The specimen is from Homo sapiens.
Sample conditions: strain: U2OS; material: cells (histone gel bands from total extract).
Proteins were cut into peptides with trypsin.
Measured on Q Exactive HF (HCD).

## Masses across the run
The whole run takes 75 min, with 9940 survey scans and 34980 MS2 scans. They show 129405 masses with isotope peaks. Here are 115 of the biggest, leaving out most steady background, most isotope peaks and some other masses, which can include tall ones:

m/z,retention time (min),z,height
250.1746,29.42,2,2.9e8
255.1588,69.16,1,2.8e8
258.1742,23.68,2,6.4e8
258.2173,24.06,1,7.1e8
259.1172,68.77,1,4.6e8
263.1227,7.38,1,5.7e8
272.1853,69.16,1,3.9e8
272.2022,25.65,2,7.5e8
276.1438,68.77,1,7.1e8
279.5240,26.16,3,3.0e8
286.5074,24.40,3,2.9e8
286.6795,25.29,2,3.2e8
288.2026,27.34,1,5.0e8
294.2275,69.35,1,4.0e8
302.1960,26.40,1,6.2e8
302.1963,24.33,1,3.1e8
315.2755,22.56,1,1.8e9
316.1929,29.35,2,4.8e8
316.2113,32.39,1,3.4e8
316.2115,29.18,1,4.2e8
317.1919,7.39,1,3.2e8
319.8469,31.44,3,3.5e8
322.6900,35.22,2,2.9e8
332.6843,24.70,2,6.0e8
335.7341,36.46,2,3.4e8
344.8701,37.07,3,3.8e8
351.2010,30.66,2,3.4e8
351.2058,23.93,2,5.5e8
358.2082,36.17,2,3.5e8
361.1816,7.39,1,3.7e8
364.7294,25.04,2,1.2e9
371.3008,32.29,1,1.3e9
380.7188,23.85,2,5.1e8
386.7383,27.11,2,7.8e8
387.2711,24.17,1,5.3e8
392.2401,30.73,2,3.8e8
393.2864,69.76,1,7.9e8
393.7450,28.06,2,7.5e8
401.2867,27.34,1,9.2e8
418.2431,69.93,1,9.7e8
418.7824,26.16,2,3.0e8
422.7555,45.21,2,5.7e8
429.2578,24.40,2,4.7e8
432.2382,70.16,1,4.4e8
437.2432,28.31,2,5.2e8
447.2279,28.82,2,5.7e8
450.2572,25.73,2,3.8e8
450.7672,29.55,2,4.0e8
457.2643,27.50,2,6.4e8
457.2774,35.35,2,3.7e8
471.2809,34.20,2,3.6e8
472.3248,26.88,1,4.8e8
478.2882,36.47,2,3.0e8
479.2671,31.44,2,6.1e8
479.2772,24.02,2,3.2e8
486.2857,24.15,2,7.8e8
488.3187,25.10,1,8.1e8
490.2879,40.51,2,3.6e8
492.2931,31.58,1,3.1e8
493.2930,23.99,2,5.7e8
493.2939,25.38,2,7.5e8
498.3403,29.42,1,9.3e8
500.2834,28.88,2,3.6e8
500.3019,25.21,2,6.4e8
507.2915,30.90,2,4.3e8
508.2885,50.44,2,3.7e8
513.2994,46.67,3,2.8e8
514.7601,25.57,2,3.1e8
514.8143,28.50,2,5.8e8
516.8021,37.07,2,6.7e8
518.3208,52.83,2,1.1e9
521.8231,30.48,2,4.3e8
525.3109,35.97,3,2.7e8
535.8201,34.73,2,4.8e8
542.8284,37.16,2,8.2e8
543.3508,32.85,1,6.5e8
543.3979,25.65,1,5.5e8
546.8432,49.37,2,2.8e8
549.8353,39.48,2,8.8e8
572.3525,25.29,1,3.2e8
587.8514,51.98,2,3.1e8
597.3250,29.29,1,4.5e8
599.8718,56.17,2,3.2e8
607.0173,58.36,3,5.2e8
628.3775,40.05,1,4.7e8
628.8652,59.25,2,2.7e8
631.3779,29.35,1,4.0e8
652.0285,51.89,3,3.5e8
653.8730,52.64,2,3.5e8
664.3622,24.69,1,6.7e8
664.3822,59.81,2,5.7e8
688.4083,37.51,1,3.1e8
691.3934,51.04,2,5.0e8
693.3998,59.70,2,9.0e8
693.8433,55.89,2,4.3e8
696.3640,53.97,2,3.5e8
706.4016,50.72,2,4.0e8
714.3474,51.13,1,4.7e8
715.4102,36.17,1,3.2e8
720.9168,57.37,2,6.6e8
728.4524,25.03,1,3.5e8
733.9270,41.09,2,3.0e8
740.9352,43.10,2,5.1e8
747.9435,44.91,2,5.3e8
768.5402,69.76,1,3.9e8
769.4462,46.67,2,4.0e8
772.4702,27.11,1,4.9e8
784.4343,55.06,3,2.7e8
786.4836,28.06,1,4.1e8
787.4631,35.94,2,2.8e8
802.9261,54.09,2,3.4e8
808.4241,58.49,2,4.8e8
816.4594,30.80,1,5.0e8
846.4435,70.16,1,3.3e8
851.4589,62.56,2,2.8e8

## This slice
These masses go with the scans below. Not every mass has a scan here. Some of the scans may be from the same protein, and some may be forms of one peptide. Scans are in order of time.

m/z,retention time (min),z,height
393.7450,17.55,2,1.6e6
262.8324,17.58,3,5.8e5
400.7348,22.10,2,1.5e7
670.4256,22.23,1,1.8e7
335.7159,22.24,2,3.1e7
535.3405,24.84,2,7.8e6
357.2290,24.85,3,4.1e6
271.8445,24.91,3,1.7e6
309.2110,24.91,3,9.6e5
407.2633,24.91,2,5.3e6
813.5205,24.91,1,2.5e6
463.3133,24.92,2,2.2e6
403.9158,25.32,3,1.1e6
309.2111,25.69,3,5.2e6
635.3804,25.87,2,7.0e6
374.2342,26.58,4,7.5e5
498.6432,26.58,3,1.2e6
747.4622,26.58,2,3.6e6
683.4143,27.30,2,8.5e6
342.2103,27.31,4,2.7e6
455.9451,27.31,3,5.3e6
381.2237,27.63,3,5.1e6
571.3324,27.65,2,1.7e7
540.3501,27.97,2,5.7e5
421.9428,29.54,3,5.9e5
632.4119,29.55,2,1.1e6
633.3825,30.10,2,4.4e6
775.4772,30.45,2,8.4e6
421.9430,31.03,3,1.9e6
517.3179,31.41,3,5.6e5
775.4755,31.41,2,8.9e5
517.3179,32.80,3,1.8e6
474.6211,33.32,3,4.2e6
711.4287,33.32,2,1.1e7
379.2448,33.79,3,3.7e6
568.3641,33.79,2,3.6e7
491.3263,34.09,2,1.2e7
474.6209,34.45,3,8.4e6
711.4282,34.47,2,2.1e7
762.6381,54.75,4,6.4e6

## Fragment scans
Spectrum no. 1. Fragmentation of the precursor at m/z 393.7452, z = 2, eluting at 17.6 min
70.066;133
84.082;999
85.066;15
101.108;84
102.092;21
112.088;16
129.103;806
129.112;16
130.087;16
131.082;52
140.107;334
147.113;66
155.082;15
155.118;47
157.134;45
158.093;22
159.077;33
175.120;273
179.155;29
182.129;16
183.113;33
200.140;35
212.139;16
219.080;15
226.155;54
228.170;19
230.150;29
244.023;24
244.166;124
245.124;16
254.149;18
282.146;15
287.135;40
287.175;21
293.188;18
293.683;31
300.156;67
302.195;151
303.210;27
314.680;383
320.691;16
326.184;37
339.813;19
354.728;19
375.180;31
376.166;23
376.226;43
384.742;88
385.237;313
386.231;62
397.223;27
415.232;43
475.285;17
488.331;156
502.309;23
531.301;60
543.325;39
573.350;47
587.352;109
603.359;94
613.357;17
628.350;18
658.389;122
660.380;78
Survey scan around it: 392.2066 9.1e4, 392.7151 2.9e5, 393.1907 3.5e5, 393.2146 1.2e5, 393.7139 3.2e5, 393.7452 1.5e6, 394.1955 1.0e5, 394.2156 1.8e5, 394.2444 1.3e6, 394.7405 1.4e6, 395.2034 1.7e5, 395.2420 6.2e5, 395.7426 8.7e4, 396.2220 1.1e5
Candidate sequences:
1. KAGGTKPK, secure
Peak annotations: imm(K-NH3) = 84.082, y1-H2O = 129.103, p-NH3(2+) = 385.237, imm(P) = 70.066, y2 = 244.166, y7 = 658.389, y6 = 587.352, p-H2O(2+) = 384.742, a1 = 101.108, y1 = 147.113, y2-H2O = 226.155, b5 = 415.232, internal AGGT = 287.135, b6 = 543.325, b2 = 200.140, b2-NH3 = 183.113, b5-H2O = 397.223, y1-NH3 = 130.087, b7(2+) = 320.691, b2-H2O = 182.129

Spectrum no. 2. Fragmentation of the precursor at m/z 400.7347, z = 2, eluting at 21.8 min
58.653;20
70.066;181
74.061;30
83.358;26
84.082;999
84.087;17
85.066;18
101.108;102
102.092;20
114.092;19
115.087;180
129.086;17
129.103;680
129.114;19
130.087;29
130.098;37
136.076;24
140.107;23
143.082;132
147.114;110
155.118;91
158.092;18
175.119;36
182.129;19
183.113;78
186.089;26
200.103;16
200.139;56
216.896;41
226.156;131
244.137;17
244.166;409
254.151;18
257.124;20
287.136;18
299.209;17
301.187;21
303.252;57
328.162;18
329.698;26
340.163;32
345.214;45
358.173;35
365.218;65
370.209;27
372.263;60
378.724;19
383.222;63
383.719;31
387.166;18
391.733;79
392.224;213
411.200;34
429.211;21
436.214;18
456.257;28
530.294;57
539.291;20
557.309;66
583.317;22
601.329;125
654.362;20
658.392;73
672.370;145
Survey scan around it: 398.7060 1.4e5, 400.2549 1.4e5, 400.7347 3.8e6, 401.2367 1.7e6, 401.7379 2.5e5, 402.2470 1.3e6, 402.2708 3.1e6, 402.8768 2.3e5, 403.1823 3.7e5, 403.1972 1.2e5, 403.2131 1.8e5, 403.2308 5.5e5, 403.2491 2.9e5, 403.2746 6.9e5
Candidate sequences:
1. KAAGGATPK, secure
Peak annotations: imm(K-NH3) = 84.082, y1-H2O = 129.103, y2 = 244.166, p-NH3(2+) = 392.224, imm(P) = 70.066, y8 = 672.370, y2-H2O = 226.156, y7 = 601.329, y1 = 147.114, a1 = 101.108, p-H2O(2+) = 391.733, b2-NH3 = 183.113, b7 = 557.309, y6 = 530.294, b2 = 200.139, y3 = 345.214, imm(T) = 74.061, y1-NH3 = 130.087, b6 = 456.257, internal AGG = 186.089, y7-H2O = 583.317, internal AAGG = 257.124, b7-H2O = 539.291, b8 = 654.362, b2-H2O = 182.129, internal GGAT = 287.136, b3-NH3 = 254.151, internal AAG = 200.103

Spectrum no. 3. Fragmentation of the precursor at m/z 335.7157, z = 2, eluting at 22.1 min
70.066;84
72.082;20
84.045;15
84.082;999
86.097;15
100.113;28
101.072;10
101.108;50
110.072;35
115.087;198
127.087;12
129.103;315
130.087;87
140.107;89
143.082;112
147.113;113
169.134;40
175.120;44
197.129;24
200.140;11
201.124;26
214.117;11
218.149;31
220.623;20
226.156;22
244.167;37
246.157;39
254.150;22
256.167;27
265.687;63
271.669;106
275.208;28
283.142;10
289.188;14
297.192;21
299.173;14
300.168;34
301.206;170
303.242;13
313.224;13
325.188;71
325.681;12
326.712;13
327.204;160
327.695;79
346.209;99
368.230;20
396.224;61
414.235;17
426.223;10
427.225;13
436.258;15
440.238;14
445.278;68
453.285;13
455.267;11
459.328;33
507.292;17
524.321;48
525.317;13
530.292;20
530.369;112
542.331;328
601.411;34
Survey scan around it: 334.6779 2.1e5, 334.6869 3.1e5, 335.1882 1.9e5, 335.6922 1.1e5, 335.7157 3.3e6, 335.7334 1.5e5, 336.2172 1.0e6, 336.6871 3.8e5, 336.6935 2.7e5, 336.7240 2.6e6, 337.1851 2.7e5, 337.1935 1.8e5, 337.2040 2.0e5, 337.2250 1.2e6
Candidate sequences:
1. KPVGAAK, secure
Peak annotations: imm(K-NH3) = 84.082, y6 = 542.331, y1-H2O = 129.103, p-NH3(2+) = 327.204, y1 = 147.113, y6(2+) = 271.669, y4 = 346.209, y1-NH3 = 130.087, imm(P) = 70.066, internal PVGA = 325.188, y5 = 445.278, internal PVGAA = 396.224, a1 = 101.108, b6 = 524.321, y2 = 218.149, y2-NH3 = 201.124, b2 = 226.156, b6-NH3(2+) = 254.150, imm(V) = 72.082, b6-NH3 = 507.292, b5-NH3 = 436.258, internal VGAA = 299.173, y3 = 289.188, b5 = 453.285, p-H2O(2+) = 326.712, y2-H2O = 200.140

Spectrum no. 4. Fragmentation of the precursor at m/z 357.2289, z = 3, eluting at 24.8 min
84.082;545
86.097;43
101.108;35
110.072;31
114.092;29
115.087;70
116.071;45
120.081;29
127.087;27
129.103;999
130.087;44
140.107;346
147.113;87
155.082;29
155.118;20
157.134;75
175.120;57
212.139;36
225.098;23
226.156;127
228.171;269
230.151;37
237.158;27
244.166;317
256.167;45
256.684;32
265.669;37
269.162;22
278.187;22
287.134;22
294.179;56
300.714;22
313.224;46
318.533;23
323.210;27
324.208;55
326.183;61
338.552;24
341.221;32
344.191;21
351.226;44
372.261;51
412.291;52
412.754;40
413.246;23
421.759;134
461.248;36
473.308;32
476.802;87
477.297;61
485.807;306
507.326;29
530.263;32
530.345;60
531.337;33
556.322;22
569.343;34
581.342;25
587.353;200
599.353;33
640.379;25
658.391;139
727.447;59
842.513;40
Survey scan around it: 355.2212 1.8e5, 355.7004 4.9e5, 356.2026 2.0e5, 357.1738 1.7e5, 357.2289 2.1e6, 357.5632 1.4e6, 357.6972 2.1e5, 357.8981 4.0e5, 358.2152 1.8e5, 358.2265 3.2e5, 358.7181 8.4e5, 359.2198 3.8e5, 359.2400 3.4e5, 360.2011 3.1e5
Relative to scan 1, this peptide measures about 283.19 Da heavier. The peaks in common include scan 1's y1, y2, y6 and y7.
Candidate sequences:
1. VKK(prop)AGGTKPK, probable
Peak annotations: y1-H2O = 129.103, imm(K-NH3) = 84.082, y2 = 244.166, y9(2+) = 485.807, b2 = 228.171, y6 = 587.353, y7 = 658.391, y8(2+) = 421.759, y2-H2O = 226.156, y1 = 147.113, y9-H2O(2+) = 476.802, y9-NH3(2+) = 477.297, y6(2+) = 294.179, y9(3+) = 324.208, b3 = 412.291, y3 = 372.261, y1-NH3 = 130.087, p-H2O(3+) = 351.226, y8-H2O(2+) = 412.754, y8 = 842.513, y5(2+) = 265.669, imm(K) = 101.108, y6-H2O = 569.343, y4 = 473.308, y4(2+) = 237.158, y7-H2O = 640.379, y8-NH3(2+) = 413.246, internal AGGT = 287.134, internal GGTK = 344.191

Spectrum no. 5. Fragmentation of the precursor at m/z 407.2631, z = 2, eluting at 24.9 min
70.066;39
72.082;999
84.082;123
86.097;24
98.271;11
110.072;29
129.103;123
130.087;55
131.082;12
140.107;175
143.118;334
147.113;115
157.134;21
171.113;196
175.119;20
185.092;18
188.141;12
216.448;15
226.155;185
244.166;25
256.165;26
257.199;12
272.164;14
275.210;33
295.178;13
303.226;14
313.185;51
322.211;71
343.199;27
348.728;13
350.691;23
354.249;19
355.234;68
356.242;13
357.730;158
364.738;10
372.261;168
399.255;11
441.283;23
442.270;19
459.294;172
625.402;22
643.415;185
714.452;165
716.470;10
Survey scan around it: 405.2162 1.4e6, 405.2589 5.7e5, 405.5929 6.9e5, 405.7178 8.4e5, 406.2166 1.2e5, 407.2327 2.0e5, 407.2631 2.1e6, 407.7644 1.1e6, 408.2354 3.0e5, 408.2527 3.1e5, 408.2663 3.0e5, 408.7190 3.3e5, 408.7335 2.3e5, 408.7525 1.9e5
Candidate sequences:
1. VAK(prop)SPKK, probable
Peak annotations: imm(V) = 72.082, a2 = 143.118, b2 = 171.113, internal PK = 226.155, y5 = 643.415, y4 = 459.294, y3 = 372.261, y6 = 714.452, y6(2+) = 357.730, imm(K-NH3) = 84.082, y1-H2O = 129.103, y1 = 147.113, y5(2+) = 322.211, b3 = 355.234, y1-NH3 = 130.087, internal SPK = 313.185, imm(P) = 70.066, y2 = 275.210, internal AK(prop)S = 343.199, internal AK(prop) = 256.165, y4-H2O = 441.283, y5-H2O = 625.402, y3-H2O = 354.249, b4 = 442.270, internal SP = 185.092, internal SPK-H2O = 295.178, y6-H2O(2+) = 348.728, y2-H2O = 257.199

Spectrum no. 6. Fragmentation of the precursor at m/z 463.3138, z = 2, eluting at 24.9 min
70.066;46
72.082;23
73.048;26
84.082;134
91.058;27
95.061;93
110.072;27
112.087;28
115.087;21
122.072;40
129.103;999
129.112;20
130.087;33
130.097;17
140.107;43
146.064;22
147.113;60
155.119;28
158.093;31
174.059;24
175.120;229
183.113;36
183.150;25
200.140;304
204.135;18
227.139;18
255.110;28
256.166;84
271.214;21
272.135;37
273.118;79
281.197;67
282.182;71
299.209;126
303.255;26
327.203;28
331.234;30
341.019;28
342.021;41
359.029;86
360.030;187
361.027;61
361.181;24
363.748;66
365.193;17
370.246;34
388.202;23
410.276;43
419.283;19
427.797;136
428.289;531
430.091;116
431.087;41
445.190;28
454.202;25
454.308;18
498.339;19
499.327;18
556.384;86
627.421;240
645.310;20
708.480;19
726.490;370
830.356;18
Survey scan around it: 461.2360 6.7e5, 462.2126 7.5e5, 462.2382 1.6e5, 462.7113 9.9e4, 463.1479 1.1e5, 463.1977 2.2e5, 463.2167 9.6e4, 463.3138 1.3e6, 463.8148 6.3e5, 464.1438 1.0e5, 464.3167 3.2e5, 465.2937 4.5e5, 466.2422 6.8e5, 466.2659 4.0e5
Candidate sequences:
1. AKVAKPK(prop)K, probable
Peak annotations: y1-H2O = 129.103, y3 = 428.289, y6 = 726.490, b2 = 200.140, y5 = 627.421, y7(2+) = 427.797, imm(K-NH3) = 84.082, b3 = 299.209, y4 = 556.384, b3-NH3 = 282.182, b3-H2O = 281.197, y6(2+) = 363.748, y1 = 147.113, imm(P) = 70.066, y3-H2O = 410.276, b2-NH3 = 183.113, b4 = 370.246, y1-NH3 = 130.087, y2 = 331.234, imm(V) = 72.082, a3 = 271.214, b5 = 498.339, y7-NH3(2+) = 419.283, p-H2O(2+) = 454.308

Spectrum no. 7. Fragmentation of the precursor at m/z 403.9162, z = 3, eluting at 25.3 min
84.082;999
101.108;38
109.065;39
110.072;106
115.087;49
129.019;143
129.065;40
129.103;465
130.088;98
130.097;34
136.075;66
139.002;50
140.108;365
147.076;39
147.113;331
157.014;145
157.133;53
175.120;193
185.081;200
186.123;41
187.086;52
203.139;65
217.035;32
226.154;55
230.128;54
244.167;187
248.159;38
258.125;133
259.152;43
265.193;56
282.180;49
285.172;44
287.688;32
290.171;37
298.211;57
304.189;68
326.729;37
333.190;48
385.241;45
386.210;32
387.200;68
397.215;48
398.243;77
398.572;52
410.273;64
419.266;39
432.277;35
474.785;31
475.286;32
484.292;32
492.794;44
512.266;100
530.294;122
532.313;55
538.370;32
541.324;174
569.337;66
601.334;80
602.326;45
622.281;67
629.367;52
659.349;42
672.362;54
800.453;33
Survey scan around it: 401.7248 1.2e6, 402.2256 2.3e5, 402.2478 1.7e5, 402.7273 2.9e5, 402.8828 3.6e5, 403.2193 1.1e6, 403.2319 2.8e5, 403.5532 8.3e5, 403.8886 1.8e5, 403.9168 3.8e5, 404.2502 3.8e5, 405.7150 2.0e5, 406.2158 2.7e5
Relative to scan 2, the neutral mass is about 409.27 Da heavier. The peaks in common include scan 2's y1, y2, y6, y7 and y8.
Candidate sequences:
1. KPK(prop)KAAGGATPK, favoured
2. K(prop)PKKAAGGATPK, outside chance
Peak annotations (top candidate): imm(K-NH3) = 84.082, y1-H2O = 129.103, y1 = 147.113, y2 = 244.167, y11(2+) = 541.324, y6 = 530.294, y1-NH3 = 130.088, y7 = 601.334, p-NH3(3+) = 398.243, b3 = 410.273, b11(2+) = 532.313, b2 = 226.154, y8 = 672.362, y10(2+) = 492.794, a1 = 101.108, y9 = 800.453, b10-NH3(2+) = 475.286, b4 = 538.370, b10-H2O(2+) = 474.785

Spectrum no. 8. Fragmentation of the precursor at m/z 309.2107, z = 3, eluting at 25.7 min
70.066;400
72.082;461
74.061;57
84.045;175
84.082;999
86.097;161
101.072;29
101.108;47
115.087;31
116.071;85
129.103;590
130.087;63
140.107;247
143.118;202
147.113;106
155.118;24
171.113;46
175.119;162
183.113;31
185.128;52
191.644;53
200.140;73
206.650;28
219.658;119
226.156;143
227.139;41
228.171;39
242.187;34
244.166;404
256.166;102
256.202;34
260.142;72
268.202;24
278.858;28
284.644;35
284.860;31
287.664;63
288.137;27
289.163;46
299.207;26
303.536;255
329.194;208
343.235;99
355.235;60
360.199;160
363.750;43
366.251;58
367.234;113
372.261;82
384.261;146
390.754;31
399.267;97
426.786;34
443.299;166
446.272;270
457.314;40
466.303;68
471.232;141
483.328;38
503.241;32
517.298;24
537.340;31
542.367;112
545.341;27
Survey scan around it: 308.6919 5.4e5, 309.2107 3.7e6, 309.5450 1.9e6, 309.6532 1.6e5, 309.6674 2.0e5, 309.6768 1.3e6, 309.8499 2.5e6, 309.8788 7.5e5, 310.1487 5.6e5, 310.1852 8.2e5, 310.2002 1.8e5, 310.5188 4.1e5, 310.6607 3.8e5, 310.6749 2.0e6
Candidate sequences:
1. KAK(prop)VAKPK, probable
Peak annotations: imm(K-NH3) = 84.082, y1-H2O = 129.103, imm(V) = 72.082, y2 = 244.166, imm(P) = 70.066, p-NH3(3+) = 303.536, y4 = 443.299, b3 = 384.261, y2-H2O = 226.156, b3-NH3 = 367.234, y5 = 542.367, y1 = 147.113, y7(2+) = 399.267, y3 = 372.261, b2 = 200.140, b4-NH3 = 466.303, y1-NH3 = 130.087, y3-NH3 = 355.235, b3-H2O = 366.251, y1(2+) = 74.061, a1 = 101.108, y6(2+) = 363.750, y2-NH3 = 227.139, b4 = 483.328, b2-NH3 = 183.113, y7-NH3(2+) = 390.754, b5-NH3 = 537.340, internal VAK = 299.207

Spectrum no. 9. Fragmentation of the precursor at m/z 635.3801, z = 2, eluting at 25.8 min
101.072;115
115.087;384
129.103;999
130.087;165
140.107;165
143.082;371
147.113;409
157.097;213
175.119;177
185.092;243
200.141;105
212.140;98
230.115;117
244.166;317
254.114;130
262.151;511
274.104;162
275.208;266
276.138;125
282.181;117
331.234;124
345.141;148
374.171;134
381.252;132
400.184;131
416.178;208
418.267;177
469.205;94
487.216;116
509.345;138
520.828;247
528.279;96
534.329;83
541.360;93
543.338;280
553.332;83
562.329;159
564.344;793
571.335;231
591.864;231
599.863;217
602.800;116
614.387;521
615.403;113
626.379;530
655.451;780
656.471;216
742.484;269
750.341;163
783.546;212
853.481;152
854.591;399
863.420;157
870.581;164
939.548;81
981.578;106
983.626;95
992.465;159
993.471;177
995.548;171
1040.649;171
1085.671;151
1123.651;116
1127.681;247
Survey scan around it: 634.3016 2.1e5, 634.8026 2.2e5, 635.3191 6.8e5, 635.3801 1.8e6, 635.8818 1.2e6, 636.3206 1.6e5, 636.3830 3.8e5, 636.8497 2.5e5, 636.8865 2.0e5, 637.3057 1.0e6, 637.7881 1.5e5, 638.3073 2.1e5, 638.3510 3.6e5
Candidate sequences:
1. AASGEAKPK(prop)VKK, favoured
2. AASGEAKPKVK(prop)K, outside chance
Peak annotations (top candidate): y1-H2O = 129.103, y10(2+) = 564.344, y5 = 655.451, p-H2O(2+) = 626.379, y1 = 147.113, y7 = 854.591, a2 = 115.087, b2 = 143.082, y2 = 275.208, y10 = 1127.681, y9(2+) = 520.828, y11(2+) = 599.863, y6 = 783.546, b5 = 416.178, b10 = 995.548, y9 = 1040.649, y1-NH3 = 130.087, internal SGE = 274.104, b11(2+) = 562.329, internal ASGE = 345.141, internal KPK(prop)V = 509.345, internal PK(prop)V = 381.252, internal PK(prop) = 282.181, b3 = 230.115, b6 = 487.216, b11 = 1123.651, internal AK = 200.141, y8 = 983.626, b6-H2O = 469.205

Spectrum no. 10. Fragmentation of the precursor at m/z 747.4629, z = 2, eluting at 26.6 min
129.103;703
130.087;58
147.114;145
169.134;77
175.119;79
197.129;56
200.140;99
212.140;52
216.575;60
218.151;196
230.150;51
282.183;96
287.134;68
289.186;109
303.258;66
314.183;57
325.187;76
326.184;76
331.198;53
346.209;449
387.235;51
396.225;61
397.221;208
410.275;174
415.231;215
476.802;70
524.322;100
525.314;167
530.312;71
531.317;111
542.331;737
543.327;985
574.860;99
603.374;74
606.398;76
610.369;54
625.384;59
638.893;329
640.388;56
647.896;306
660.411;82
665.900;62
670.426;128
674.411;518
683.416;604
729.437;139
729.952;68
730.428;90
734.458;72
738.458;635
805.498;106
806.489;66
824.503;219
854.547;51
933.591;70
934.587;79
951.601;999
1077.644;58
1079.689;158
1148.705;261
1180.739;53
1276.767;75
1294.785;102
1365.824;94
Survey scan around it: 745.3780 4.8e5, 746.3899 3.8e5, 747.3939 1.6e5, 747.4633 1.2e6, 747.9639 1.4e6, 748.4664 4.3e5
Relative to scan 1, this peptide measures about 707.44 Da heavier. Recurring here: that scan's b2, b5, b6 and y1. Moved by the same mass, divided by the ion's charge: scan 1's b7(2+) to 674.411 (b14(2+) here), y2 to 951.601 (y9 here), y6 to 1294.785 (y13 here), y7 to 1365.824 (y14 here).
Candidate sequences:
1. KAGGTKPK(prop)KPVGAAK, probable
Peak annotations: y9 = 951.601, b6 = 543.327, y6 = 542.331, y1-H2O = 129.103, p-H2O(2+) = 738.458, y14(2+) = 683.416, b14(2+) = 674.411, y4 = 346.209, b13(2+) = 638.893, y13(2+) = 647.896, b8 = 824.503, b5 = 415.231, b5-H2O = 397.221, y2 = 218.151, internal KPK(prop) = 410.275, b6-H2O = 525.314, y10 = 1079.689, y1 = 147.114, y7 = 670.426, y3 = 289.186, y13 = 1294.785, b2 = 200.140, b11(2+) = 574.860, internal PK(prop) = 282.183, y14 = 1365.824, b9-H2O = 934.587, internal PV-CO = 169.134, internal PK(prop)KPV = 606.398, internal PVGA = 325.187, b13 = 1276.767, b12(2+) = 603.374, b9(2+) = 476.802, internal AGGT = 287.134, b8-H2O = 806.489, b14-NH3(2+) = 665.900, internal PVGAA = 396.225, y1-NH3 = 130.087, b4 = 314.183, internal PV = 197.129, y11 = 1180.739, internal TK-H2O = 212.140, y8 = 854.547, internal TK = 230.150, a5 = 387.235

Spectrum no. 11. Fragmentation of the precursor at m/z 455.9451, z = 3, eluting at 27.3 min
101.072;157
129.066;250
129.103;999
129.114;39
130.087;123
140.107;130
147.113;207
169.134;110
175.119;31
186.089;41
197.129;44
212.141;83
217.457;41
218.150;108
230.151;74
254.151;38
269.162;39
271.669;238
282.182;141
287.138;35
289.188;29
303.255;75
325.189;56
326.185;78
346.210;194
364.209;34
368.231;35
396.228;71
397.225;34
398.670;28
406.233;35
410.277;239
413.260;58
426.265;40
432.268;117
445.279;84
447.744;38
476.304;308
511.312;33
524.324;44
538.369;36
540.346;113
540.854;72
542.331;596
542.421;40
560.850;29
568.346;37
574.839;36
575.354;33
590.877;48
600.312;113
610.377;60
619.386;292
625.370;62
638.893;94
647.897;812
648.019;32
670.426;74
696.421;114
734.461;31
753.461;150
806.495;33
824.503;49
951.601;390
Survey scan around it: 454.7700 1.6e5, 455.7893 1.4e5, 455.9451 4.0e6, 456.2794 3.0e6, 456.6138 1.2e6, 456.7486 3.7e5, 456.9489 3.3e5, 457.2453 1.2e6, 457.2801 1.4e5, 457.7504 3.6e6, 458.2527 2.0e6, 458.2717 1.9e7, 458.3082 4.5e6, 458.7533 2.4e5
Against scan 10, this peptide measures about 128.10 Da lighter. The peaks in common include that scan's y1, y2, y3, y4, y6, y7, y9 and y13(2+). Moved by the same mass, divided by the ion's charge: that scan's b4 to 186.089 (b3 here), b5 to 287.138 (b4 here), b13(2+) to 574.839 (b12(2+) here).
Candidate sequences:
1. AGGTKPK(prop)KPVGAAK, probable
Peak annotations: y1-H2O = 129.103, y13(2+) = 647.897, y6 = 542.331, y9 = 951.601, y9(2+) = 476.304, y12(2+) = 619.386, b2 = 129.066, internal KPK(prop) = 410.277, y6(2+) = 271.669, y1 = 147.113, y4 = 346.210, a2 = 101.072, internal PK(prop) = 282.182, y1-NH3 = 130.087, y13(3+) = 432.268, y10(2+) = 540.346, internal PV-CO = 169.134, y2 = 218.150, y13-H2O(2+) = 638.893, y5 = 445.279, internal TK-H2O = 212.141, y7 = 670.426, internal TK = 230.151, internal PVGAA = 396.228, y12-H2O(2+) = 610.377, y12(3+) = 413.260, internal PVGA = 325.189, b8 = 824.503, y11(2+) = 590.877, internal PV = 197.129, b3 = 186.089, internal PVG = 254.151, b12(2+) = 574.839, internal KPK(prop)K = 538.369, b4 = 287.138, b5-H2O = 397.225, b8-H2O = 806.495, y3 = 289.188

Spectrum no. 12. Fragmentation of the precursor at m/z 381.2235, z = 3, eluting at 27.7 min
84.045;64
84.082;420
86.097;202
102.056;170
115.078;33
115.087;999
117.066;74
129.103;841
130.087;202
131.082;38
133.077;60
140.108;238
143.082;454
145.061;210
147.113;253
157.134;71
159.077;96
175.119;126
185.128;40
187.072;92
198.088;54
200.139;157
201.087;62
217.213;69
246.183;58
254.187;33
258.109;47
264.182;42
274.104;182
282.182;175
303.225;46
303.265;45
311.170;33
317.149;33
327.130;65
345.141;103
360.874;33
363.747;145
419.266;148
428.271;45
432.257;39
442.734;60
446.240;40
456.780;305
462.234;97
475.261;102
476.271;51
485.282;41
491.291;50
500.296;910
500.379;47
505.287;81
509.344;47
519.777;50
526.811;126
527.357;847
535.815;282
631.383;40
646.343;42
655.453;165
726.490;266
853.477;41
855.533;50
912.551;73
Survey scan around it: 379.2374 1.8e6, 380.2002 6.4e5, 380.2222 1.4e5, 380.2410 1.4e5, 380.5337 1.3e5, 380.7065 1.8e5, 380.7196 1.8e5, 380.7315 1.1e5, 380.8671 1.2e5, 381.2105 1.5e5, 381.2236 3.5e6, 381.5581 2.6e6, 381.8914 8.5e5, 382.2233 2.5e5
Candidate sequences:
1. AASGEAKPK(prop)VK, probable
Peak annotations: a2 = 115.087, y9(2+) = 500.296, y4 = 527.357, y1-H2O = 129.103, b2 = 143.082, imm(K-NH3) = 84.082, y8(2+) = 456.780, y10(2+) = 535.815, y6 = 726.490, y1 = 147.113, internal SG = 145.061, y1-NH3 = 130.087, internal SGE = 274.104, internal PK(prop) = 282.182, imm(E) = 102.056, y5 = 655.453, internal AK = 200.139, y7-H2O(2+) = 419.266, y6(2+) = 363.747, y10-H2O(2+) = 526.811, internal ASGE = 345.141, internal AS = 159.077, internal GE = 187.072, internal SG-CO = 117.066, y8 = 912.551, imm(E-H2O) = 84.045, internal EA = 201.087, y2 = 246.183, y9-H2O(2+) = 491.291, y7 = 855.533, internal GEA = 258.109, y4-H2O = 509.344, y7(2+) = 428.271, y4(2+) = 264.182, internal AS-CO = 131.082, internal PK(prop)-CO = 254.187

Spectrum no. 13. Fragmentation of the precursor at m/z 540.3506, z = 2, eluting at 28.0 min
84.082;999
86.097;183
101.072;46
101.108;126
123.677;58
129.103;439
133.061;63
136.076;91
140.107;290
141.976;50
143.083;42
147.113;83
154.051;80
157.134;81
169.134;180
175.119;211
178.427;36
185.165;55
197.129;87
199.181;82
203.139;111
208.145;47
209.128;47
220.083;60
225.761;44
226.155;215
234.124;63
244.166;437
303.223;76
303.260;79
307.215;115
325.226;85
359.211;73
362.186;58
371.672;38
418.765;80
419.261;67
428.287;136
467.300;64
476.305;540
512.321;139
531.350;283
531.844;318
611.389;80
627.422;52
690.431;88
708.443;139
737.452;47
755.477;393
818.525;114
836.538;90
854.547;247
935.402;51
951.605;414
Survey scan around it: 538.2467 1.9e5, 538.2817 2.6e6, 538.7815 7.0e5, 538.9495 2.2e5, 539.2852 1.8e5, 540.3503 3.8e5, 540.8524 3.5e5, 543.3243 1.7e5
Candidate sequences:
1. KPVGAAKK(prop)PK, uncertain
2. KPVGAAK(prop)KPK, uncertain
Peak annotations (top candidate): imm(K-NH3) = 84.082, y9(2+) = 476.305, y1-H2O = 129.103, y2 = 244.166, y9 = 951.605, y7 = 755.477, p-NH3(2+) = 531.844, p-H2O(2+) = 531.350, y8 = 854.547, b2 = 226.155, internal PV-CO = 169.134, y3 = 428.287, a1 = 101.108, b3-H2O = 307.215, b8-H2O = 818.525, b8 = 836.538, internal PV = 197.129, b3 = 325.226, y1 = 147.113, y8-NH3(2+) = 419.261, b9(2+) = 467.300, y5 = 627.422, b2-H2O = 208.145, b2-NH3 = 209.128, internal AA = 143.083

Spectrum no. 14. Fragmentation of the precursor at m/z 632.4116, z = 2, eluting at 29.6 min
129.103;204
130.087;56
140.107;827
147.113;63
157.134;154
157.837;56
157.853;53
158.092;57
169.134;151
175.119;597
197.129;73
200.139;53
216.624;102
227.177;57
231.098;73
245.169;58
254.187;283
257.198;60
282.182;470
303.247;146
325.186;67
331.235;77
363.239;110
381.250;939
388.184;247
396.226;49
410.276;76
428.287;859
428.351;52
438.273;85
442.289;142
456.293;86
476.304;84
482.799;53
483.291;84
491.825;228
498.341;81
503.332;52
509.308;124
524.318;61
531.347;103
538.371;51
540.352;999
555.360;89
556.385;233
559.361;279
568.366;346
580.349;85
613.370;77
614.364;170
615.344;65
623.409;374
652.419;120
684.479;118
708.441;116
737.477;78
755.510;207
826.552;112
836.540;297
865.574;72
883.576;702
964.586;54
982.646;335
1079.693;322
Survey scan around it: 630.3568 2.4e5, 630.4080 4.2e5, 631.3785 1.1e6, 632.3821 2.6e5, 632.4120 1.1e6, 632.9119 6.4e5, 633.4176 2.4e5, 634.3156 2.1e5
Candidate sequences:
1. K(prop)PVGAAKKPK(prop)K, probable
Peak annotations: y10(2+) = 540.352, b3 = 381.250, y3 = 428.287, y8 = 883.576, b2 = 282.182, p-H2O(2+) = 623.409, y9 = 982.646, y10 = 1079.693, b8 = 836.540, a2 = 254.187, b10(2+) = 559.361, y4 = 556.385, y9(2+) = 491.825, y6 = 755.510, y1-H2O = 129.103, a1 = 157.134, internal PV-CO = 169.134, y8(2+) = 442.289, b5 = 509.308, y5 = 684.479, b7 = 708.441, y7 = 826.552, b3-H2O = 363.239, b6 = 580.349, b4 = 438.273, y2 = 331.235, y3-H2O = 410.276, internal PV = 197.129, internal PVGA = 325.186, y1 = 147.113, internal PVGAAK = 524.318, internal KK = 257.198, y1-NH3 = 130.087, internal AK = 200.139, y4-H2O = 538.371, internal PVGAA = 396.226

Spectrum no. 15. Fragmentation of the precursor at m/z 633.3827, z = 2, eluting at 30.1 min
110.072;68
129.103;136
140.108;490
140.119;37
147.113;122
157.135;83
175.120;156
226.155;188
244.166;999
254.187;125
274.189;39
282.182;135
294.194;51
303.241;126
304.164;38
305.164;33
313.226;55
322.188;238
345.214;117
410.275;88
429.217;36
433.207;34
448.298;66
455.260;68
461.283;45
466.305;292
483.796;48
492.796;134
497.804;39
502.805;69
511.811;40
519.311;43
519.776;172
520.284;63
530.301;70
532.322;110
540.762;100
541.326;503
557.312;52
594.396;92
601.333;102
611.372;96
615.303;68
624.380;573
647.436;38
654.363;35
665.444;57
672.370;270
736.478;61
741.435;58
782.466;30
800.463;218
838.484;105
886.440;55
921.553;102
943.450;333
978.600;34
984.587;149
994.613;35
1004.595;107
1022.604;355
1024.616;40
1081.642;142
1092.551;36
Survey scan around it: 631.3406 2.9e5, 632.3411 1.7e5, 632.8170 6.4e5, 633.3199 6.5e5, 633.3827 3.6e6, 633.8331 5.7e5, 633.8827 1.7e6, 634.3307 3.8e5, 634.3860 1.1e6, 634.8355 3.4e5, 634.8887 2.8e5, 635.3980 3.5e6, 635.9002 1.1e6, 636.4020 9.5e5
Compared with scan 2, this peptide measures about 465.30 Da heavier. Recurring here: that scan's y1, y2, y3, y6, y7 and y8. Moved by the same mass: that scan's b2 to 665.444 (b5 here), b6 to 921.553 (b9 here), b7 to 1022.604 (b10 here).
Candidate sequences:
1. K(prop)PK(prop)KAAGGATPK, probable
Peak annotations: y2 = 244.166, p-H2O(2+) = 624.380, y11(2+) = 541.326, b10 = 1022.604, b3 = 466.305, y8 = 672.370, y9 = 800.463, y2-H2O = 226.155, y10 = 984.587, y11 = 1081.642, y1-H2O = 129.103, b2 = 282.182, y10(2+) = 492.796, a2 = 254.187, y1 = 147.113, y3 = 345.214, y11-H2O(2+) = 532.322, b10-H2O = 1004.595, y7 = 601.333, b9 = 921.553, b4 = 594.396, internal PK(prop)K = 410.275, a1 = 157.135, y6 = 530.301, b10-H2O(2+) = 502.805, y5-H2O = 455.260, b3-H2O = 448.298, b6 = 736.478, b5 = 665.444, internal K(prop)K = 313.226, y10-H2O(2+) = 483.796, b9(2+) = 461.283, b10(2+) = 511.811, b5-H2O = 647.436, a10 = 994.613, y8-H2O = 654.363, y9-H2O = 782.466

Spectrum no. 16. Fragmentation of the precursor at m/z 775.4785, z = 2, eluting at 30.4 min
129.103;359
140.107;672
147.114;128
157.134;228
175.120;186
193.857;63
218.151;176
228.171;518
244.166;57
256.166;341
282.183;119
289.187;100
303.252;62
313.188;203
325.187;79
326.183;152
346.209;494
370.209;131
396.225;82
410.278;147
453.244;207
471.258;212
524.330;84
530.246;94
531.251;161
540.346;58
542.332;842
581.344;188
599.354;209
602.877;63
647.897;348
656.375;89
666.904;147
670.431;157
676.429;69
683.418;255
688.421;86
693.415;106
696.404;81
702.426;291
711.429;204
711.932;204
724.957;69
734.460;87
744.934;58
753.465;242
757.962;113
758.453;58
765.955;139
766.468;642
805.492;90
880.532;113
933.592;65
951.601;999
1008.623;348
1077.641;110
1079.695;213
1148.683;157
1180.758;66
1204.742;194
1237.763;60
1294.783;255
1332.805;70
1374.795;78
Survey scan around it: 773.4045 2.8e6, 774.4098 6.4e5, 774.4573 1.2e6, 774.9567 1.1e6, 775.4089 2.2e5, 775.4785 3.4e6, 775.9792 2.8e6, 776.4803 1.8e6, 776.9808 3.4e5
Relative to scan 10, this peptide measures about 56.03 Da heavier. Recurring here: scan 10's y4, y6, y7, y9, y10, y13, y13(2+) and y14(2+). Moved by the same mass: that scan's b2 to 256.166, b4 to 370.209, b5 to 471.258, b6 to 599.354, b8 to 880.532.
Candidate sequences:
1. K(prop)AGGTKPK(prop)KPVGAAK, favoured
2. (prop)-KAGGTKPK(prop)KPVGAAK, outside chance
Peak annotations (top candidate): y9 = 951.601, y6 = 542.332, p-H2O(2+) = 766.468, a2 = 228.171, y4 = 346.209, y1-H2O = 129.103, y13(2+) = 647.897, b9 = 1008.623, b2 = 256.166, b14(2+) = 702.426, y14(2+) = 683.418, y13 = 1294.783, a1 = 157.134, y10 = 1079.695, b5 = 471.258, b6 = 599.354, b5-H2O = 453.244, b3 = 313.188, b11 = 1204.742, b6-H2O = 581.344, y2 = 218.151, y7 = 670.431, b13(2+) = 666.904, internal KPK(prop) = 410.278, b4 = 370.209, y1 = 147.114, internal PK(prop) = 282.183, b8 = 880.532, b14-H2O(2+) = 693.415, y3 = 289.187, internal PVGAA = 396.225, b7 = 696.404, internal PVGA = 325.187, b13 = 1332.805, b11(2+) = 602.877, y12 = 1237.763, y10(2+) = 540.346

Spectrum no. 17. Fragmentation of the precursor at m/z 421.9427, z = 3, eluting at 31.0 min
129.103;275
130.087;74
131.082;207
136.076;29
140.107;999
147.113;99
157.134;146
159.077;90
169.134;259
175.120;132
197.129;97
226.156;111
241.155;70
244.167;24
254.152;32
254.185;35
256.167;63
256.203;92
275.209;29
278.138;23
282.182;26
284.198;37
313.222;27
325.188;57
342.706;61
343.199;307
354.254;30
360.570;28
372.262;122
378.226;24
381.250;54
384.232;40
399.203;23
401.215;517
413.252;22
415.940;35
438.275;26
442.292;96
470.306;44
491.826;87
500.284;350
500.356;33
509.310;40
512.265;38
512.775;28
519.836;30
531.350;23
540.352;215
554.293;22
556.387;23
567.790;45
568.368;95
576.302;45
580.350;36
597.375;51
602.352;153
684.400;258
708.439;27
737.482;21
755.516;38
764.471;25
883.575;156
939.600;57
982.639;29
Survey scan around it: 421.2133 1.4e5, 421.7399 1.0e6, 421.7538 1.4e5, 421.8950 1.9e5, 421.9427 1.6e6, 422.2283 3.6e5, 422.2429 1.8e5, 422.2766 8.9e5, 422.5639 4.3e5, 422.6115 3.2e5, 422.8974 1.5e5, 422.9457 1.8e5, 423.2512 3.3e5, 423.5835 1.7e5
Candidate sequences:
1. K(prop)PVGAAK(prop)KPKK, uncertain
2. K(prop)PVGAAKK(prop)PKK, outside chance
3. (prop)-KPVGAAK(prop)KPKK, outside chance
Peak annotations (top candidate): y1-H2O = 129.103, y10(2+) = 540.352, y8 = 883.575, a1 = 157.134, y3 = 372.262, y1 = 147.113, y8(2+) = 442.292, y9(2+) = 491.826, y1-NH3 = 130.087, internal PVGA = 325.188, b3 = 381.250, b5 = 509.310, y6 = 755.516, b6 = 580.350, p-H2O(3+) = 415.940, a2 = 254.185, y4 = 500.356, internal PVG = 254.152, y3-H2O = 354.254, y9 = 982.639, y2 = 275.209, y10(3+) = 360.570, b2 = 282.182, b4 = 438.275, b7 = 764.471

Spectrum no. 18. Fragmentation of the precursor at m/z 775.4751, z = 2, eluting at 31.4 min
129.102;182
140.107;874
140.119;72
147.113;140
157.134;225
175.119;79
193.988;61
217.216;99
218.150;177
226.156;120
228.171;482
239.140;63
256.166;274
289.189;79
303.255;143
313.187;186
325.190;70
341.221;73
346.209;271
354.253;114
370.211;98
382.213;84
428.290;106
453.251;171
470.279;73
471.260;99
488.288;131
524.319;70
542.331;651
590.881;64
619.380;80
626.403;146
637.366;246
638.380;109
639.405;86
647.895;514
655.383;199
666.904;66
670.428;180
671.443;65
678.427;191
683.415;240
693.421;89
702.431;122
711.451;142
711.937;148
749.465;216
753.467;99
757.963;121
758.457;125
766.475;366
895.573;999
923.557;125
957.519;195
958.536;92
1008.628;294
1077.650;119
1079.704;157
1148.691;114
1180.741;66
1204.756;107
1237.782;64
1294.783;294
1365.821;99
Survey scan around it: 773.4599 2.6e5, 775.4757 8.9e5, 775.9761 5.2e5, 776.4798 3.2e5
Against scan 10, this peptide measures about 56.02 Da heavier. Shared peaks include that scan's y6, y7, y10, y11, y13, y13(2+), y14 and y14(2+). Moved by the same mass, divided by the ion's charge: that scan's b2 to 256.166, b4 to 370.211, b5 to 471.260, b13(2+) to 666.904, b14(2+) to 702.431.
Candidate sequences:
1. K(prop)AGGTK(prop)PKKPVGAAK, probable
2. (prop)-KAGGTK(prop)PKKPVGAAK, outside chance
Peak annotations (top candidate): y9 = 895.573, y6 = 542.331, y13(2+) = 647.895, a2 = 228.171, p-H2O(2+) = 766.475, y13 = 1294.783, b9 = 1008.628, b2 = 256.166, y4 = 346.209, b6-H2O = 637.366, y14(2+) = 683.415, a1 = 157.134, b6 = 655.383, b3 = 313.187, y1-H2O = 129.102, y7 = 670.428, y2 = 218.150, b5-H2O = 453.251, y10 = 1079.704, y1 = 147.113, b14(2+) = 702.431, internal PK = 226.156, internal PKK = 354.253, b11 = 1204.756, b5 = 471.260, y14 = 1365.821, b4 = 370.211, b14-H2O(2+) = 693.421, y12(2+) = 619.380, y3 = 289.189, internal PVGA = 325.190, y11 = 1180.741, b13(2+) = 666.904, y12 = 1237.782, y11(2+) = 590.881, b2-NH3 = 239.140

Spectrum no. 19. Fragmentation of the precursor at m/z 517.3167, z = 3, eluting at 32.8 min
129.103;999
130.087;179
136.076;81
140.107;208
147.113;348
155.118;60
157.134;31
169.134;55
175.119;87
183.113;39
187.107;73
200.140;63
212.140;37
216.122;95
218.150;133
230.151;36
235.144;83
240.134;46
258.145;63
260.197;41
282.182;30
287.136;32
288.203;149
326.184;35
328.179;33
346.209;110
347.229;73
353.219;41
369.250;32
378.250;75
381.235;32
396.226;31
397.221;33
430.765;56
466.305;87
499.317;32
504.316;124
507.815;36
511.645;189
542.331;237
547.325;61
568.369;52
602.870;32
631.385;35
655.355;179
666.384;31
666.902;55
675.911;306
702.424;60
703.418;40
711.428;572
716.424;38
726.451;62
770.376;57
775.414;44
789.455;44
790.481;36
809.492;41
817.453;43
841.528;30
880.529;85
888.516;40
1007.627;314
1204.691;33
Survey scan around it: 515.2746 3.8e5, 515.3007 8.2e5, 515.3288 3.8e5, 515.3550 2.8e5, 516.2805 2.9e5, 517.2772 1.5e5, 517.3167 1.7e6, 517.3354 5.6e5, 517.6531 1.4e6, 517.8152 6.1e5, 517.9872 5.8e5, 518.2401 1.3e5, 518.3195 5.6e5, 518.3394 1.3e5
Same neutral mass as scan 18, at another charge. A modification may sit on another residue here, which would move the fragments between the two sites. Recurring here: that scan's b13(2+), b14(2+), y1, y2, y4 and y6.
Candidate sequences:
1. KAGGTKPK(prop)K(prop)PVGAAK, probable
Peak annotations: y1-H2O = 129.103, y14(2+) = 711.428, y1 = 147.113, y9 = 1007.627, y13(2+) = 675.911, y6 = 542.331, p-NH3(3+) = 511.645, y1-NH3 = 130.087, y2 = 218.150, y9(2+) = 504.316, y4 = 346.209, internal PK(prop)K(prop) = 466.305, b2 = 200.140, y7 = 726.451, b14(2+) = 702.424, b13(2+) = 666.902, y10(2+) = 568.369, b3-NH3 = 240.134, b2-NH3 = 183.113, internal TK-H2O = 212.140, internal TK = 230.151, b12(2+) = 631.385, b5-H2O = 397.221, internal K(prop)K(prop) = 369.250, b11(2+) = 602.870, internal AGGT = 287.136, internal PVGAA = 396.226, internal PK(prop) = 282.182

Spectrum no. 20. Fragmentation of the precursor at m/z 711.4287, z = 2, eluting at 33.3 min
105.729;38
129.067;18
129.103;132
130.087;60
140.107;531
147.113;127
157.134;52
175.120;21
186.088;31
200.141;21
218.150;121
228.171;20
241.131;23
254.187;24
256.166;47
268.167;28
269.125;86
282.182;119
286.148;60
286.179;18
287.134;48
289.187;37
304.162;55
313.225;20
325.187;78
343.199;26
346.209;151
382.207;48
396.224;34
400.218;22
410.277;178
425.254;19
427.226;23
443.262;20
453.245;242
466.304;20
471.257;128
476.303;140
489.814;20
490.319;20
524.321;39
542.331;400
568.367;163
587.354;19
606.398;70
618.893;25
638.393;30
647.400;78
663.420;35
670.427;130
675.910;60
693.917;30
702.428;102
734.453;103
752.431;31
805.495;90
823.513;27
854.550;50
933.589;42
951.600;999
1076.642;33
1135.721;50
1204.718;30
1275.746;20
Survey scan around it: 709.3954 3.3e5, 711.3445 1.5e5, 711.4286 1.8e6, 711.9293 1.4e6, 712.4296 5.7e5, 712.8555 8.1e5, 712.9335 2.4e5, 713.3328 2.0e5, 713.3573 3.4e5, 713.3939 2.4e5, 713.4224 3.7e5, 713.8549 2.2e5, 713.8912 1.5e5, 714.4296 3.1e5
Compared with scan 11, this peptide measures about 56.03 Da heavier. Shared peaks include scan 11's y1, y2, y3, y4, y6, y7, y9 and y9(2+). Shifted by that mass, divided by the ion's charge: that scan's y10(2+) to 568.367, y11(2+) to 618.893, y12(2+) to 647.400, y13(2+) to 675.910.
Candidate sequences:
1. AGGTK(prop)PK(prop)KPVGAAK, probable
Peak annotations: y9 = 951.600, y6 = 542.331, b5-H2O = 453.245, internal PK(prop)K = 410.277, y10(2+) = 568.367, y4 = 346.209, y9(2+) = 476.303, y1-H2O = 129.103, y7 = 670.427, b5 = 471.257, y1 = 147.113, y2 = 218.150, internal K(prop)P = 282.182, p-H2O(2+) = 702.428, b4-H2O = 269.125, y12(2+) = 647.400, internal PVGA = 325.187, internal PK(prop)KPV = 606.398, y13(2+) = 675.910, y1-NH3 = 130.087, y10 = 1135.721, y8 = 854.550, b4 = 287.134, y3 = 289.187, internal PK(prop)KPVG = 663.420, internal PVGAA = 396.224, b10 = 1076.642, b7 = 752.431, b3 = 186.088, y12-H2O(2+) = 638.393, b12 = 1204.718, internal TK(prop)-H2O = 268.167, internal GTK(prop) = 343.199, y11(2+) = 618.893, internal K(prop)P-CO = 254.187, internal GGTK(prop) = 400.218, y2-H2O = 200.141, b13 = 1275.746, internal K(prop)K = 313.225, a5 = 443.262, internal K(prop)PK(prop) = 466.304, internal TK(prop) = 286.179, b2 = 129.067

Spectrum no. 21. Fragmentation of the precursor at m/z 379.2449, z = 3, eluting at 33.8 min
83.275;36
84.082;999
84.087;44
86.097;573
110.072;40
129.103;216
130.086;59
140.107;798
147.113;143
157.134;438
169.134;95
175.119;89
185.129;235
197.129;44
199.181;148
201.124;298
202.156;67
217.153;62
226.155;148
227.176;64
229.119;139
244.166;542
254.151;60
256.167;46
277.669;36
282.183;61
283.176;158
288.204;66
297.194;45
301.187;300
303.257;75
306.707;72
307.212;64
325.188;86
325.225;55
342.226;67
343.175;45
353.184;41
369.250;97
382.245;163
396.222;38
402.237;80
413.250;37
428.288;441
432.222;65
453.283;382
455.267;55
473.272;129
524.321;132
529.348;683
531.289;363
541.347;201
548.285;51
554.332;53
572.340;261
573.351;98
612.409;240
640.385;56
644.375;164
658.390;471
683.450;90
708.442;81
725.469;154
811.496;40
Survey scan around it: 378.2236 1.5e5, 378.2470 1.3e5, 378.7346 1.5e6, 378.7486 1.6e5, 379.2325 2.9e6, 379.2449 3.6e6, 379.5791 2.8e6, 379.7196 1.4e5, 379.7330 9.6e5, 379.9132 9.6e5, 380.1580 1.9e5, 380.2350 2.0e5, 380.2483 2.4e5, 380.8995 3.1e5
Relative to scan 14, this peptide measures about 128.10 Da lighter. Recurring here: that scan's b7 and y1. Moved by the same mass: scan 14's y4 to 428.288 (y3 here).
Candidate sequences:
1. KPVGAAK(prop)K(prop)PK, probable
Peak annotations: imm(K-NH3) = 84.082, y2 = 244.166, y3 = 428.288, b5 = 453.283, y4 = 612.409, y1-H2O = 129.103, b4 = 382.245, b2 = 226.155, y1 = 147.113, b6 = 524.321, y5 = 683.450, internal PVGA = 325.188, b7 = 708.442, y4(2+) = 306.707, y5(2+) = 342.226, b3-H2O = 307.212, b6-NH3(2+) = 254.151, y1-NH3 = 130.086, b3 = 325.225, y7 = 811.496, internal PVGAA = 396.222

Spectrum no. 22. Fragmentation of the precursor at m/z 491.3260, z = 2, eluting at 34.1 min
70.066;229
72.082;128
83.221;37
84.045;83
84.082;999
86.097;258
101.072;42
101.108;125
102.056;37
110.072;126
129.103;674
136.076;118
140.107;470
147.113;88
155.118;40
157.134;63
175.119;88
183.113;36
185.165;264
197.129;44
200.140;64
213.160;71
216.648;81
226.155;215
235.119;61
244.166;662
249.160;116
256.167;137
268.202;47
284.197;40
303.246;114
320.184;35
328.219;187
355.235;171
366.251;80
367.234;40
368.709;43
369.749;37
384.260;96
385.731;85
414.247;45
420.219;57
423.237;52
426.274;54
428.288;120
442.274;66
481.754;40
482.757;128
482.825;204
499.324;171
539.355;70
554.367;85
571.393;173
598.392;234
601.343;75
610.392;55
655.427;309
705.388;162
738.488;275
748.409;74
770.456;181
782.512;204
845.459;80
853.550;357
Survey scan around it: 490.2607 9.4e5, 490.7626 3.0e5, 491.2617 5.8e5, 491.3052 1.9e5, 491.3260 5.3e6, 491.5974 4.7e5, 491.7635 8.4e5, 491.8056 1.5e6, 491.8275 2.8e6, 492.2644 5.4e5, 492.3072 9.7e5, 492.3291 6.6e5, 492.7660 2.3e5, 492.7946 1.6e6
Relative to scan 8, this peptide measures about 56.03 Da heavier. Recurring here: scan 8's b2, b3, y1 and y2. Moved by the same mass: that scan's y3 to 428.288, y4 to 499.324, y5 to 598.392.
Candidate sequences:
1. KAK(prop)VAK(prop)PK, probable
Peak annotations: imm(K-NH3) = 84.082, y1-H2O = 129.103, y2 = 244.166, y7 = 853.550, b6 = 738.488, y5 = 598.392, imm(P) = 70.066, y2-H2O = 226.155, y6 = 782.512, y4 = 499.324, internal AK(prop)V = 355.235, imm(V) = 72.082, a1 = 101.108, y3 = 428.288, b3 = 384.260, y1 = 147.113, b5 = 554.367, b3-H2O = 366.251, internal K(prop)VAK(prop) = 539.355, b2 = 200.140, internal AK(prop)VA = 426.274, b3-NH3 = 367.234, b6(2+) = 369.749, b2-NH3 = 183.113

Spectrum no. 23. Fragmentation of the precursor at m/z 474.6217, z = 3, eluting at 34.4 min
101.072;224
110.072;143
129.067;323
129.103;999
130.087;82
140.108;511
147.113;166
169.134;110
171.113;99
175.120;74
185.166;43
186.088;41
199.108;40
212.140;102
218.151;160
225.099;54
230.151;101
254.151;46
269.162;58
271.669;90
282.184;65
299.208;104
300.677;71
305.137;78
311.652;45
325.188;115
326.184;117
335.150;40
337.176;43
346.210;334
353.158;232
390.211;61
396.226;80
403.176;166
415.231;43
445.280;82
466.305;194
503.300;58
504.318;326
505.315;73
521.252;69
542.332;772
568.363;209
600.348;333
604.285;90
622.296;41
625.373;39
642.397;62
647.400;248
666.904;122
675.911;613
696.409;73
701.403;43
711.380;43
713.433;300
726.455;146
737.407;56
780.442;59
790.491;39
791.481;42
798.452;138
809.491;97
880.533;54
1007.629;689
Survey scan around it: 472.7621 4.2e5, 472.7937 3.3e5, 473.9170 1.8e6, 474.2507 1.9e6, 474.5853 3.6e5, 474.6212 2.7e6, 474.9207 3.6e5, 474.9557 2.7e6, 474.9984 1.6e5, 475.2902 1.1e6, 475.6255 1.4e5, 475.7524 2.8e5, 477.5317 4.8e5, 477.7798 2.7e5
The same neutral mass as scan 20, at another charge. A modification may sit on another residue here, which would move the fragments between the two sites. Shared peaks include that scan's b3, y1, y2, y4, y6, y10(2+), y12(2+) and y13(2+).
Candidate sequences:
1. AGGTKPK(prop)K(prop)PVGAAK, probable
Peak annotations: y1-H2O = 129.103, y6 = 542.332, y9 = 1007.629, y13(2+) = 675.911, y4 = 346.210, y9(2+) = 504.318, b2 = 129.067, y12(2+) = 647.400, a2 = 101.072, y10(2+) = 568.363, internal PK(prop)K(prop) = 466.305, y1 = 147.113, y2 = 218.151, y7 = 726.455, y13-H2O(2+) = 666.904, internal PVGA = 325.188, internal TK-H2O = 212.140, internal TK = 230.151, y6(2+) = 271.669, y1-NH3 = 130.087, y5 = 445.280, internal PVGAA = 396.226, b7 = 696.409, internal PK(prop) = 282.184, b8 = 880.533, internal PVG = 254.151, b5 = 415.231, b3 = 186.088

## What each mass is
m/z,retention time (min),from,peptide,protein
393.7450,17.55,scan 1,KAGGTKPK,H1-2
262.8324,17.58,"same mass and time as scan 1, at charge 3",KAGGTKPK,H1-2
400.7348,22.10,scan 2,KAAGGATPK,H1-2
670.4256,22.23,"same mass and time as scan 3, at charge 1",KPVGAAK,H1-2
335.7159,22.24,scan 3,KPVGAAK,H1-2
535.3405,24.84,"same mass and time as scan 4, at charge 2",VKK(prop)AGGTKPK,H1-2
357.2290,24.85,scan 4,VKK(prop)AGGTKPK,H1-2
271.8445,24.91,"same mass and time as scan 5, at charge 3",VAK(prop)SPKK,H1-2 (or a close relative)
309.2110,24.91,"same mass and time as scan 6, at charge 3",AKVAKPK(prop)K,H1-2
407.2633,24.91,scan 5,VAK(prop)SPKK,H1-2 (or a close relative)
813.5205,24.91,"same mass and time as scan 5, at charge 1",VAK(prop)SPKK,H1-2 (or a close relative)
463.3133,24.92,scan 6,AKVAKPK(prop)K,H1-2
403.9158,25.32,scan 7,KPK(prop)KAAGGATPK (site uncertain),H1-2
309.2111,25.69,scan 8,KAK(prop)VAKPK,H1-2
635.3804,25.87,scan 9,AASGEAKPK(prop)VKK (site uncertain),H1-2
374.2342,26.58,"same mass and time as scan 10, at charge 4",KAGGTKPK(prop)KPVGAAK,H1-2
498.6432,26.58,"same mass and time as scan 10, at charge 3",KAGGTKPK(prop)KPVGAAK,H1-2
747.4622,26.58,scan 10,KAGGTKPK(prop)KPVGAAK,H1-2
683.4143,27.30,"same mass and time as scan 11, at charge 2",AGGTKPK(prop)KPVGAAK,H1-2
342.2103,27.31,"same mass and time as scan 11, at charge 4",AGGTKPK(prop)KPVGAAK,H1-2
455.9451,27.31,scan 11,AGGTKPK(prop)KPVGAAK,H1-2
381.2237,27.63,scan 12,AASGEAKPK(prop)VK,H1-2
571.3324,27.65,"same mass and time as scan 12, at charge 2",AASGEAKPK(prop)VK,H1-2
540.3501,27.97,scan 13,KPVGAAKK(prop)PK (site uncertain),H1-2
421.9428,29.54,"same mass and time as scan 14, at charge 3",K(prop)PVGAAKKPK(prop)K,H1-2
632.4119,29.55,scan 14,K(prop)PVGAAKKPK(prop)K,H1-2
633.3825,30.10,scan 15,K(prop)PK(prop)KAAGGATPK,H1-2
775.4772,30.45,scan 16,K(prop)AGGTKPK(prop)KPVGAAK (uncertain),"H1-2, if the peptide is right"
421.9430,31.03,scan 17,K(prop)PVGAAK(prop)KPKK (site uncertain),H1-2
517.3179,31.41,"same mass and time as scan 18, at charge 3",K(prop)AGGTK(prop)PKKPVGAAK (site uncertain),H1-2
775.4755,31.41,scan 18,K(prop)AGGTK(prop)PKKPVGAAK (site uncertain),H1-2
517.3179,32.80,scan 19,KAGGTKPK(prop)K(prop)PVGAAK,H1-2
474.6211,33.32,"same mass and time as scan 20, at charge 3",AGGTK(prop)PK(prop)KPVGAAK,H1-2
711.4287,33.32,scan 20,AGGTK(prop)PK(prop)KPVGAAK,H1-2
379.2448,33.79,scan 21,KPVGAAK(prop)K(prop)PK,H1-2
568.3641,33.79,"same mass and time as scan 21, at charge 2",KPVGAAK(prop)K(prop)PK,H1-2
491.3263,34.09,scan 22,KAK(prop)VAK(prop)PK,H1-2
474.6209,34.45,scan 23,AGGTKPK(prop)K(prop)PVGAAK,H1-2
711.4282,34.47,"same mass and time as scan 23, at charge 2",AGGTKPK(prop)K(prop)PVGAAK,H1-2
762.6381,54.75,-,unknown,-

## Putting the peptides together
- Scans 1, 2, 3, 4, 5, 6, 7, 8, 9, 10, 11, 12, 13, 14, 15, 17, 18, 19, 20, 21, 22 and 23: 14 peptides of Histone H1.2 (H1-2, P16403). These scans cover residues 111-148 and 170-184 of its 213 residues. 1 of the peptides could also come from a close relative. Scan 16 may belong here too.